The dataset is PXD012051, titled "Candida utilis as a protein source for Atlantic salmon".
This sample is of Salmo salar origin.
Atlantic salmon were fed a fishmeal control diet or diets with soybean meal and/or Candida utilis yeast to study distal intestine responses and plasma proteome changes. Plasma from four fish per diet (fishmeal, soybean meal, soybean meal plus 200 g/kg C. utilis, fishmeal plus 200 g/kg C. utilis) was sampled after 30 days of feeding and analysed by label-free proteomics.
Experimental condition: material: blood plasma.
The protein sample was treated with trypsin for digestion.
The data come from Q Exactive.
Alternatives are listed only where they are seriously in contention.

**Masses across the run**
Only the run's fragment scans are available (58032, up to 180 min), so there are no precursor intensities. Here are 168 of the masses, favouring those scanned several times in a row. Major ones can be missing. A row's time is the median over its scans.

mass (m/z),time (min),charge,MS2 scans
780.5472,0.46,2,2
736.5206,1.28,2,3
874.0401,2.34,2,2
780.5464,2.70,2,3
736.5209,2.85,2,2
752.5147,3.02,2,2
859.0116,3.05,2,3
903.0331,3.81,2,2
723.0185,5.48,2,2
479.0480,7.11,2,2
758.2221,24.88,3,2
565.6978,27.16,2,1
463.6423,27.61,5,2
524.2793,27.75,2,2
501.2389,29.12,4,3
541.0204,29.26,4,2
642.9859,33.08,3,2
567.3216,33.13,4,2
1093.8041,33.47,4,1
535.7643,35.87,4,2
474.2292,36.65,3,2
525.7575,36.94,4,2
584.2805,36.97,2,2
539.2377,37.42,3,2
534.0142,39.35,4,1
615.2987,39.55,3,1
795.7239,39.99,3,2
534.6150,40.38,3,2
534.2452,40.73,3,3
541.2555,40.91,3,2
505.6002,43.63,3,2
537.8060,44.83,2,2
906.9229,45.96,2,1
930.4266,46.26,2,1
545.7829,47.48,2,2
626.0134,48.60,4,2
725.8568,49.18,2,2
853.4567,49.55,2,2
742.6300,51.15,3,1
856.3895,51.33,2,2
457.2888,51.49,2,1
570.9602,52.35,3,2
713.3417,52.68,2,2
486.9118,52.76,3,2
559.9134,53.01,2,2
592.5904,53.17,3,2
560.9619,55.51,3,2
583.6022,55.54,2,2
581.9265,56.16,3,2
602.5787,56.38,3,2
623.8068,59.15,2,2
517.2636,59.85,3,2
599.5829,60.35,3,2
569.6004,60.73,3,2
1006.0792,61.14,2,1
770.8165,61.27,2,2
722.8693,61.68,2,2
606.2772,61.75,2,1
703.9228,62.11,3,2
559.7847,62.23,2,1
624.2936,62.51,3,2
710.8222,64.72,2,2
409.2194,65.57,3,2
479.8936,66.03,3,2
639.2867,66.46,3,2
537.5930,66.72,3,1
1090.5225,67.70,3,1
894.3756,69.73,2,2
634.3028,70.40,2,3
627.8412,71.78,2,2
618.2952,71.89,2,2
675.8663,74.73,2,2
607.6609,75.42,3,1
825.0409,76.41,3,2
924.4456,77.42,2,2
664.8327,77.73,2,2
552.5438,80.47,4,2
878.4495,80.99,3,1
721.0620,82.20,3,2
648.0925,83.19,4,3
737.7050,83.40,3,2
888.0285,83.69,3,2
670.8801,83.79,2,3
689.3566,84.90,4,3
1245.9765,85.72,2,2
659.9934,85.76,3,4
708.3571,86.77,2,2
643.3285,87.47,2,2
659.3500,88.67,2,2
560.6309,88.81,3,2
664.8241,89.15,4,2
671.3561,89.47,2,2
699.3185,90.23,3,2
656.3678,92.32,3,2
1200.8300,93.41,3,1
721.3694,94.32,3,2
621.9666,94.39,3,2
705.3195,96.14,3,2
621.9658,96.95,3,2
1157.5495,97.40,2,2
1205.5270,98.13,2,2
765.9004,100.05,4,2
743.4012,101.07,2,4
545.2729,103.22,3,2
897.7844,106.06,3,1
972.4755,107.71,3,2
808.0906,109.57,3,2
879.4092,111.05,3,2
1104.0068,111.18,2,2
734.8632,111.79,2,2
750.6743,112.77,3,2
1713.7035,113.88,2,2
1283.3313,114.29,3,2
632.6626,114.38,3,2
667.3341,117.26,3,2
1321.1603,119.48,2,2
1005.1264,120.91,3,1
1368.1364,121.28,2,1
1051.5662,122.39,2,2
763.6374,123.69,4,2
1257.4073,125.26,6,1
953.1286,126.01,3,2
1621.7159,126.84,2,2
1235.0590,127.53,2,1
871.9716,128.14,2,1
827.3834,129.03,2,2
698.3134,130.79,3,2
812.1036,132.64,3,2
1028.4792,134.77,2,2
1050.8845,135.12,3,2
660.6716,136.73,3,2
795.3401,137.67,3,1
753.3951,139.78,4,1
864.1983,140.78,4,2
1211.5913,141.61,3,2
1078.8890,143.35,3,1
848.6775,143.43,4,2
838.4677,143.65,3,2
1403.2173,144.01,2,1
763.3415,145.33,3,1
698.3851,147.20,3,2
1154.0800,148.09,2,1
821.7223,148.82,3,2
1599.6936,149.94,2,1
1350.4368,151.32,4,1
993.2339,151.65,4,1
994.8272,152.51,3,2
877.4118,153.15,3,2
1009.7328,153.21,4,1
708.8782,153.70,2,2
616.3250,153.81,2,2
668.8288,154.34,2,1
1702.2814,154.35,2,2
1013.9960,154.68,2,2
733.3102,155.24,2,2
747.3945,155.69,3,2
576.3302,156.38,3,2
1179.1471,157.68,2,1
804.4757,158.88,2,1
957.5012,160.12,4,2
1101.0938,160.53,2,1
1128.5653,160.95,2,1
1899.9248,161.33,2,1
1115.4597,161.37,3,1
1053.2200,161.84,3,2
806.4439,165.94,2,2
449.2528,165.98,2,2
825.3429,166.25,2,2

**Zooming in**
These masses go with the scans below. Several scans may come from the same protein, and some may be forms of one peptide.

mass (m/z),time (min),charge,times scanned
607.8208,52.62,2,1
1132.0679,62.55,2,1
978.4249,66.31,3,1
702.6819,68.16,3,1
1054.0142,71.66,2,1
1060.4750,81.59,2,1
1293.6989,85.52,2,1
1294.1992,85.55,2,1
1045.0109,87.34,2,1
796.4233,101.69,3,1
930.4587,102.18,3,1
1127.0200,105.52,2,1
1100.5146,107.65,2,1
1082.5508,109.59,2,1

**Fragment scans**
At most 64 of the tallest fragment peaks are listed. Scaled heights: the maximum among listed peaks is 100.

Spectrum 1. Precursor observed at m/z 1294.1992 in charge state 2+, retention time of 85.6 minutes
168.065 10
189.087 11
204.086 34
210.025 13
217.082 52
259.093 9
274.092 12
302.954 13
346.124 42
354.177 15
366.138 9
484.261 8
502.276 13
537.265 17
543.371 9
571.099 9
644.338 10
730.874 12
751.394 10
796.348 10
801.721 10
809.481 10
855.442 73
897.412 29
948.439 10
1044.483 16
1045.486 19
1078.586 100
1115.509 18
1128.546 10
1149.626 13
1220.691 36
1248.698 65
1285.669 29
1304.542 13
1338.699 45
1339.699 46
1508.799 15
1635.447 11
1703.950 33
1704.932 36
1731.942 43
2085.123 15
Peptide matches:
1) LREPVTLGPDAVPIC[Carbamidomethyl]LPQQHFAK with an M+1 precursor, very likely
Assigned peaks:
  502.28 y4
  855.44 y7
  1128.55 y9
  1338.70 y11
  1508.80 y13
  809.48 b7
  1078.59 b10
  1149.63 b11
  1248.70 b12
  1731.94 b16
  2085.12 b19
  1220.69 a12
  1703.95 a16
  354.18 int(PQQ)
  484.26 int(PIC[Carbamidomethyl]L)
  1339.70 y11 iso1

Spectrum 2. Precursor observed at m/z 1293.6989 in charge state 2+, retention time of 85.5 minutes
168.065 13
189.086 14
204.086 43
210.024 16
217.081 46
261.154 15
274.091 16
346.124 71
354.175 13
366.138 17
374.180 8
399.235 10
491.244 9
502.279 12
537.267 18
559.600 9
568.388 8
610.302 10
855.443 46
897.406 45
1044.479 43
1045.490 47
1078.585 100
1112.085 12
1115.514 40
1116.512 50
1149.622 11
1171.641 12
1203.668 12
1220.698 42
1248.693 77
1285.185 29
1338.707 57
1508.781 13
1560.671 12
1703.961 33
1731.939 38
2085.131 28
Peptide matches:
1) LREPVTLGPDAVPIC[Carbamidomethyl]LPQQHFAK, very likely
Assigned peaks:
  502.28 y4
  855.44 y7
  1338.71 y11
  399.24 b3
  1078.59 b10
  1149.62 b11
  1248.69 b12
  1731.94 b16
  2085.13 b19
  1220.70 a12
  1285.19 precursor-NH3++
  354.18 int(PQQ)

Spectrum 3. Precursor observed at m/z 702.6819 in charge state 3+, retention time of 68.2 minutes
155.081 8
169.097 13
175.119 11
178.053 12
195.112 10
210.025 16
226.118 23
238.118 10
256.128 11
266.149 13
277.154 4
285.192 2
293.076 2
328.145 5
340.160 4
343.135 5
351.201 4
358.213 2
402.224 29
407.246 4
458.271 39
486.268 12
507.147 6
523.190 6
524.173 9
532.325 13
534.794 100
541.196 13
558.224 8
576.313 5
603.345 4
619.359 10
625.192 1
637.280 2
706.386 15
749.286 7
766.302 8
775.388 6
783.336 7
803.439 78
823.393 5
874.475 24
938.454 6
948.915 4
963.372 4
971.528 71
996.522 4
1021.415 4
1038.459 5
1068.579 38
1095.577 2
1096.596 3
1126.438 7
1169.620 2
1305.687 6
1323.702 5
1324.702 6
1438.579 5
Peptide matches:
1) TNGGNNPQPGTPPAPSSPFLR, near certain
Assigned peaks:
  175.12 y1
  532.33 y4
  619.36 y5
  706.39 y6
  803.44 y7
  402.22 y7++
  874.48 y8
  971.53 y9
  486.27 y9++
  1068.58 y10
  534.79 y10++
  1169.62 y11
  1323.70 y13
  558.22 b6
  783.34 b8
  1038.46 b11
  576.31 y11-H2O++
  1305.69 y13-H2O
  541.20 b6-NH3
  766.30 b8-NH3
  155.08 int(PG)
  169.10 int(PA)
  195.11 int(PP)
  226.12 int(PQ)
  238.12 int(PGT-H2O)
  256.13 int(PGT)
  266.15 int(PPA)
  340.16 int(NPQ)
  343.14 int(NGGN)
  358.21 int(PFL)
  1324.70 y13 iso1

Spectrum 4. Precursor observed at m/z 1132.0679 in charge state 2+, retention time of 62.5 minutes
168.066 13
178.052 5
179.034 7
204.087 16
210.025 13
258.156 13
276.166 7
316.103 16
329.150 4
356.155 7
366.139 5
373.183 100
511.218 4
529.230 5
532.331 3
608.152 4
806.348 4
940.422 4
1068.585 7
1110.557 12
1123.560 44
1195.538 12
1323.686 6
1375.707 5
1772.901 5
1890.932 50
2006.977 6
Compared with scan 3, this peptide measures about 157.10 Da heavier. Shared peaks include that scan's y4, y10 and y13. Moved by the same mass: that scan's b8 to 940.42 (b9 here), b11 to 1195.54 (b12 here).
Peptide matches:
1) RTN[Deamidated]GGNNPQPGTPPAPSSPFLR, toss-up
Assigned peaks:
  532.33 y4
  1068.59 y10
  1323.69 y13
  1890.93 y19
  258.16 b2
  373.18 b3
  940.42 b9
  1195.54 b12
  356.16 b3-NH3
  1123.56 precursor-NH3++

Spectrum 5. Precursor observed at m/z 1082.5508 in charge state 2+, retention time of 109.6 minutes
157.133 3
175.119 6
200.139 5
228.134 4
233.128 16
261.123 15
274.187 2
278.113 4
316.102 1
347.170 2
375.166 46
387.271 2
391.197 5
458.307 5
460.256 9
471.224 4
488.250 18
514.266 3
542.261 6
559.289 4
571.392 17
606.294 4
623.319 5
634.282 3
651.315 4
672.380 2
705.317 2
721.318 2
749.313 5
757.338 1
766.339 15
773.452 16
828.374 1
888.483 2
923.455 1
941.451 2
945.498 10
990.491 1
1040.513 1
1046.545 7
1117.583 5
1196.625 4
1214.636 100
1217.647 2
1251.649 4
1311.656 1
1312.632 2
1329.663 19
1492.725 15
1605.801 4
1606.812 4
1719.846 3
Peptide matches:
1) AIPYNLYDPATGDSDIALVR, near certain
Assigned peaks:
  175.12 y1
  274.19 y2
  387.27 y3
  458.31 y4
  571.39 y5
  773.45 y7
  888.48 y8
  945.50 y9
  1046.55 y10
  1117.58 y11
  1214.64 y12
  1329.66 y13
  1492.73 y14
  1605.80 y15
  1719.85 y16
  990.49 y18++
  559.29 b5
  1196.63 y12-H2O
  1311.66 y13-H2O
  1312.63 y13-NH3
  542.26 b5-NH3
  157.13 a2
  200.14 int(NL-CO)
  228.13 int(NL)
  233.13 int(PY-CO)
  261.12 int(PY)
  278.11 int(YN)
  375.17 int(PYN)
  391.20 int(YNL)
  488.25 int(IPYN)
  651.32 int(PYNLY)
  766.34 int(PYNLYD)
  1606.81 y15 iso1

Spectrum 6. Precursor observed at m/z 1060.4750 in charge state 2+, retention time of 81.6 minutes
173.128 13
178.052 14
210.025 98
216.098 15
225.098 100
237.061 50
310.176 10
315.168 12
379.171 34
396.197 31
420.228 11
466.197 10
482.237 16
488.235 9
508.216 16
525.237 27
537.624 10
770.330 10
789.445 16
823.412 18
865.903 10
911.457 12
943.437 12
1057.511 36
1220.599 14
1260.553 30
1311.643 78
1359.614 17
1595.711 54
Peptide matches: not identified

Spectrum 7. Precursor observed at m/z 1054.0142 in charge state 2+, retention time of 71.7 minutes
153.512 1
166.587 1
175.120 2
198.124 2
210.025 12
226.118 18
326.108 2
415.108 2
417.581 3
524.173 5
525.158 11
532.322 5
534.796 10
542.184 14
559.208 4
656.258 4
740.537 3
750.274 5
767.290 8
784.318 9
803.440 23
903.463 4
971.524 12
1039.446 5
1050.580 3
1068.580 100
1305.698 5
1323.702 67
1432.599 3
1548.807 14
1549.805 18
Compared with scan 3, the neutral mass is about 0.99 Da heavier. The peaks in common include that scan's y1, y4, y7, y9, y10, y10++ and y13. Shifted by that mass: that scan's b6 to 559.21, b8 to 784.32, b11 to 1039.45.
Peptide matches:
1) TN[Deamidated]GGNNPQPGTPPAPSSPFLR, likely
2) TNGGNN[Deamidated]PQPGTPPAPSSPFLR, long shot
3) TNGGN[Deamidated]NPQPGTPPAPSSPFLR, long shot
Too few site-determining ions to place the modification firmly.
Assigned peaks (best match):
  175.12 y1
  532.32 y4
  803.44 y7
  971.52 y9
  1068.58 y10
  534.80 y10++
  1323.70 y13
  1548.81 y15
  559.21 b6
  656.26 b7
  784.32 b8
  1039.45 b11
  1050.58 y10-H2O
  1305.70 y13-H2O
  542.18 b6-NH3
  767.29 b8-NH3
  198.12 int(PQ-CO)
  226.12 int(PQ)
  1549.81 y15 iso1

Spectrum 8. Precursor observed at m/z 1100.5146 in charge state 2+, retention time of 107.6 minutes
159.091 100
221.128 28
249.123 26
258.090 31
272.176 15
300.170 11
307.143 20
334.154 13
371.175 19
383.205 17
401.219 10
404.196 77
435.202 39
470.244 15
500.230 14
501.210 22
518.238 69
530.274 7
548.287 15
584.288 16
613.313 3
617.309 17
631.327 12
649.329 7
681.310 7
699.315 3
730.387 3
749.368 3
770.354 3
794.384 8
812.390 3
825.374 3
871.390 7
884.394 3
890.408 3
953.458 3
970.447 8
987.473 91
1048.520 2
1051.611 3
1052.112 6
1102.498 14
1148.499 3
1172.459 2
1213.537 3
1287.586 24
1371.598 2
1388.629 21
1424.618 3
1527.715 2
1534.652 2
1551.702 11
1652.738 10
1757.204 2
Peptide matches:
1) TFWLTYTGQDPC[Carbamidomethyl]LVNPC[Carbamidomethyl]K, near certain
Assigned peaks:
  307.14 y2
  404.20 y3
  518.24 y4
  617.31 y5
  730.39 y6
  890.41 y7
  987.47 y8
  1102.50 y9
  1287.59 y11
  1388.63 y12
  1551.70 y13
  1652.74 y14
  249.12 b2
  435.20 b3
  548.29 b4
  649.33 b5
  812.39 b6
  1213.54 b10
  500.23 y4-H2O
  501.21 y4-NH3
  970.45 y8-NH3
  1371.60 y12-NH3
  1534.65 y13-NH3
  530.27 b4-H2O
  631.33 b5-H2O
  794.38 b6-H2O
  221.13 a2
  258.09 int(PC[Carbamidomethyl])
  272.18 int(WL-CO)
  300.17 int(WL)
  334.15 int(FW)
  371.18 int(PC[Carbamidomethyl]L)
  383.21 int(WLT-H2O)
  401.22 int(WLT)
  470.24 int(PC[Carbamidomethyl]LV)
  584.29 int(PC[Carbamidomethyl]LVN)
  159.09 imm W

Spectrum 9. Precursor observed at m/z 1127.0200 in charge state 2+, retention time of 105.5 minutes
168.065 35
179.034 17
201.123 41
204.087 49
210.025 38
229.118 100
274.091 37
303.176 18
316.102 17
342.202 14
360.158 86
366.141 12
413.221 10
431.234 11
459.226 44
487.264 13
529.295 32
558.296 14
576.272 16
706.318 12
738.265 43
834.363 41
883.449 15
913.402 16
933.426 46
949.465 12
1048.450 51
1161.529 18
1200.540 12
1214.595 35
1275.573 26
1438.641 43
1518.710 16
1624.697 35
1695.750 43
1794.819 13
Peptide matches:
1) DLMVVAGEYNIDVEEGSEQR, near certain
Assigned peaks:
  303.18 y2
  576.27 y5
  834.36 y7
  933.43 y8
  1048.45 y9
  1161.53 y10
  1275.57 y11
  1438.64 y12
  1624.70 y14
  1695.75 y15
  1794.82 y16
  229.12 b2
  360.16 b3
  459.23 b4
  558.30 b5
  201.12 a2
  431.23 a4

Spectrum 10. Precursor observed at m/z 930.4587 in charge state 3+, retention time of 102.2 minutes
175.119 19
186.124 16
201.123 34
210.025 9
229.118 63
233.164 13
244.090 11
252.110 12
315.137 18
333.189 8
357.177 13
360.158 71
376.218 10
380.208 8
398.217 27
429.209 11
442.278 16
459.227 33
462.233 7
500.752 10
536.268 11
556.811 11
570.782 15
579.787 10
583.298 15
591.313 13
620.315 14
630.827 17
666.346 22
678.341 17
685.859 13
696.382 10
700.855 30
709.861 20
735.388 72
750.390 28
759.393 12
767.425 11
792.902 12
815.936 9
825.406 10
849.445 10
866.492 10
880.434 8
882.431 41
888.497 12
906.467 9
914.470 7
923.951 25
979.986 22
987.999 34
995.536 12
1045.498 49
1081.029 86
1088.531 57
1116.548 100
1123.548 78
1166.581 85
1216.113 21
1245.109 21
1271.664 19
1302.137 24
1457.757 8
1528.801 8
Relative to scan 9, this peptide measures about 536.33 Da heavier. Shared peaks include scan 9's b2, b3 and b4.
Peptide matches:
1) DLMVVAGEYNIDVEEGSEQRIPVAR, very likely
Assigned peaks:
  175.12 y1
  442.28 y4
  556.81 y10++
  685.86 y12++
  735.39 y13++
  792.90 y14++
  849.45 y15++
  906.47 y16++
  988.00 y17++
  1081.03 y19++
  1116.55 y20++
  229.12 b2
  360.16 b3
  459.23 b4
  201.12 a2
  357.18 int(VAGE)

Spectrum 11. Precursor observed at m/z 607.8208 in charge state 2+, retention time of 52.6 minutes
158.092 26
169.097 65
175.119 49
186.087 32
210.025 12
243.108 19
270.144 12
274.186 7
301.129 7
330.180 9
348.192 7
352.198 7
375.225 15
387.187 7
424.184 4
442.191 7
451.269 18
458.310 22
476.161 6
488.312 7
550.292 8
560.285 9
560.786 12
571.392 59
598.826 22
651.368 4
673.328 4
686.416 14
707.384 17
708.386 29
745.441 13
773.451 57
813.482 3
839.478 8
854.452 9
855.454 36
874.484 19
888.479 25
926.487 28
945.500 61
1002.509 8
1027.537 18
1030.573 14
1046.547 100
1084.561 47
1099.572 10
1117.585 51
Against scan 5, this peptide measures about 949.46 Da lighter. Recurring here: that scan's y2, y4, y5, y7, y8, y9, y10 and y11.
Peptide matches:
1) PATGDSDIALVR, near certain
Assigned peaks:
  175.12 y1
  274.19 y2
  458.31 y4
  571.39 y5
  686.42 y6
  773.45 y7
  888.48 y8
  945.50 y9
  1046.55 y10
  1117.59 y11
  169.10 b2
  270.14 b3
  442.19 b5
  158.09 y1-NH3
  1099.57 y11-H2O
  550.29 y11-H2O++
  424.18 b5-H2O
  387.19 int(SDIA)

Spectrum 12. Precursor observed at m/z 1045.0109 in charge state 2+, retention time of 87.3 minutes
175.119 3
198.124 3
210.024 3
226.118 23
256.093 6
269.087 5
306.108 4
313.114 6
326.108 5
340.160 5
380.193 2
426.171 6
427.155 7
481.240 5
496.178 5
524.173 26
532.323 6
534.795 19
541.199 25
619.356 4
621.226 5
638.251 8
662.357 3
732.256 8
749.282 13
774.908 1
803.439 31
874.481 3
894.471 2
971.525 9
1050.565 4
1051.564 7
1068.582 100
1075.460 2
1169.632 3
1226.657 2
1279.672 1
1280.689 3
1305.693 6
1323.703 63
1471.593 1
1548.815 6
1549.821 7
Against scan 3, the neutral mass is about 17.02 Da lighter. Shared peaks include that scan's y5, y7, y8, y9, y10, y10++, y11 and y13. Shifted by that mass: that scan's b6 to 541.20.
Peptide matches:
1) TN[Ammonia-loss]GGNNPQPGTPPAPSSPFLR, likely
2) TNGGNN[Ammonia-loss]PQPGTPPAPSSPFLR, long shot
Too few site-determining ions to place the modification firmly.
Assigned peaks (best match):
  175.12 y1
  532.32 y4
  619.36 y5
  803.44 y7
  874.48 y8
  971.53 y9
  1068.58 y10
  534.80 y10++
  1169.63 y11
  1226.66 y12
  1323.70 y13
  662.36 y13++
  1548.82 y15
  774.91 y15++
  256.09 b3
  313.11 b4
  427.16 b5
  541.20 b6
  638.25 b7
  1050.57 y10-H2O
  1051.56 y10-NH3
  1305.69 y13-H2O
  524.17 b6-NH3
  621.23 b7-NH3
  749.28 b8-NH3
  198.12 int(PQ-CO)
  226.12 int(PQ)
  326.11 int(N[Ammonia-loss]GGN)
  340.16 int(NPQ)
  380.19 int(PQPG)
  481.24 int(PQPGT)
  1549.82 y15 iso1

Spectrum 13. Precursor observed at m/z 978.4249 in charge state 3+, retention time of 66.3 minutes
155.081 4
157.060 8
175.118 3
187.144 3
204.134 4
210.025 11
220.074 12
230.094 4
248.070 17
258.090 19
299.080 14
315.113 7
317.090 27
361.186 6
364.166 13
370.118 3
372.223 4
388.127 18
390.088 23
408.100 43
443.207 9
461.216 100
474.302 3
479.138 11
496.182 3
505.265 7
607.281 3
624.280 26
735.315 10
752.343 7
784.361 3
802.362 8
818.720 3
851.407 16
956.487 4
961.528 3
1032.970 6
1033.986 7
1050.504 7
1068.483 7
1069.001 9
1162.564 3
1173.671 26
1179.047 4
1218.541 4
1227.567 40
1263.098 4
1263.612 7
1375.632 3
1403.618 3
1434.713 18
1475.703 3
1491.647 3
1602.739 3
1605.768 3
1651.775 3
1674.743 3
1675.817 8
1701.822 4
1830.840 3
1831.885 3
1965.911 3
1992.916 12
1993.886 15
Peptide matches:
1) C[Carbamidomethyl]SC[Carbamidomethyl]APGYALGEDGRQ[Deamidated]C[Carbamidomethyl]VAQVQYPC[Carbamidomethyl]GK with an M+1 precursor, very likely
Assigned peaks:
  204.13 y2
  364.17 y3
  461.22 y4
  624.28 y5
  752.34 y6
  851.41 y7
  1050.50 y9
  1651.78 y14
  1069.00 y19++
  1179.05 y21++
  1227.57 y22++
  1263.10 y23++
  248.07 b2
  408.10 b3
  479.14 b4
  443.21 y4-H2O
  735.32 y6-NH3
  1218.54 y22-H2O++
  390.09 b3-H2O
  220.07 a2
  155.08 int(PG)
  230.09 int(PC[Carbamidomethyl]-CO)
  258.09 int(PC[Carbamidomethyl])
  315.11 int(PC[Carbamidomethyl]G)

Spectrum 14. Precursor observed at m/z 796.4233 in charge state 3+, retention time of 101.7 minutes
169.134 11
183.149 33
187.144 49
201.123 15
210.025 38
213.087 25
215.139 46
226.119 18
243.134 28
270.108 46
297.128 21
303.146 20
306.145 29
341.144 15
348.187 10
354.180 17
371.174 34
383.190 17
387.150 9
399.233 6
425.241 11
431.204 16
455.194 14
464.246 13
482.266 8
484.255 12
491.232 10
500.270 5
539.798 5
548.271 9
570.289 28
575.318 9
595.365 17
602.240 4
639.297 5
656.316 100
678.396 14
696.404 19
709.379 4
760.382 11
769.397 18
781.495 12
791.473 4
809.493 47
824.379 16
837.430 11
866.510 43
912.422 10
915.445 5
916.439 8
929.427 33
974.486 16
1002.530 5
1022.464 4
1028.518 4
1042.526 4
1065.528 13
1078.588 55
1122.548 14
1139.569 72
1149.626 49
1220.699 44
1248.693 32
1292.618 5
Relative to scan 2, this peptide measures about 199.14 Da lighter. Shared peaks include that scan's b3, b10, b11 and b12. Shifted by that mass: scan 2's y4 to 303.15 (y2 here), y7 to 656.32 (y5 here), y11 to 1139.57 (y9 here).
Peptide matches:
1) LREPVTLGPDAVPIC[Carbamidomethyl]LPQQHF, near certain
Assigned peaks:
  303.15 y2
  431.20 y3
  656.32 y5
  769.40 y6
  929.43 y7
  1042.53 y8
  1139.57 y9
  570.29 y9++
  399.23 b3
  696.40 b6
  809.49 b7
  866.51 b8
  1078.59 b10
  539.80 b10++
  1149.63 b11
  575.32 b11++
  1248.69 b12
  639.30 y5-NH3
  1122.55 y9-NH3
  837.43 y15-H2O++
  678.40 b6-H2O
  791.47 b7-H2O
  425.24 b8-NH3++
  781.50 a7
  1220.70 a12
  187.14 int(TL-CO)
  201.12 int(VT)
  213.09 int(PD)
  215.14 int(TL)
  226.12 int(PQ)
  270.11 int(GPD)
  341.14 int(GPDA)
  354.18 int(PQQ)
  371.17 int(PIC[Carbamidomethyl])
  383.19 int(LGPD)

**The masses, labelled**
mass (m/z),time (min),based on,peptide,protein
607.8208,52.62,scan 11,PATGDSDIALVR,f7i
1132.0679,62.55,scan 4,RTN[Deamidated]GGNNPQPGTPPAPSSPFLR (uncertain),"f7i, if the peptide is right"
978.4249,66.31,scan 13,C[Carbamidomethyl]SC[Carbamidomethyl]APGYALGEDGRQ[Deamidated]C[Carbamidomethyl]VAQVQYPC[Carbamidomethyl]GK with an M+1 precursor,f7i
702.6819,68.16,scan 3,TNGGNNPQPGTPPAPSSPFLR,f7i
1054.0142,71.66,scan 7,TN[Deamidated]GGNNPQPGTPPAPSSPFLR (site uncertain),f7i
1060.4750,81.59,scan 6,not assigned,-
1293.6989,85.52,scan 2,LREPVTLGPDAVPIC[Carbamidomethyl]LPQQHFAK,f7i
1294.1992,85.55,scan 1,LREPVTLGPDAVPIC[Carbamidomethyl]LPQQHFAK with an M+1 precursor,f7i
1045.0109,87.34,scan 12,TN[Ammonia-loss]GGNNPQPGTPPAPSSPFLR (uncertain),"f7i, if the peptide is right"
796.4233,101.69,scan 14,LREPVTLGPDAVPIC[Carbamidomethyl]LPQQHF,f7i
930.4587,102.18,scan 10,DLMVVAGEYNIDVEEGSEQRIPVAR,f7i
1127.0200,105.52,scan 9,DLMVVAGEYNIDVEEGSEQR,f7i
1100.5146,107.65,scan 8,TFWLTYTGQDPC[Carbamidomethyl]LVNPC[Carbamidomethyl]K,f7i
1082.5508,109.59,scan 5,AIPYNLYDPATGDSDIALVR,f7i

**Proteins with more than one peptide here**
- Scans 1, 2, 3, 5, 7, 8, 9, 10, 11, 13 and 14: 9 peptides of Coagulation factor VIIi (f7i, A0ABM3D8P3). These scans cover residues 76-93, 148-173, 237-304 and 322-342 of its 480 residues. Scans 4 and 12 may belong here too.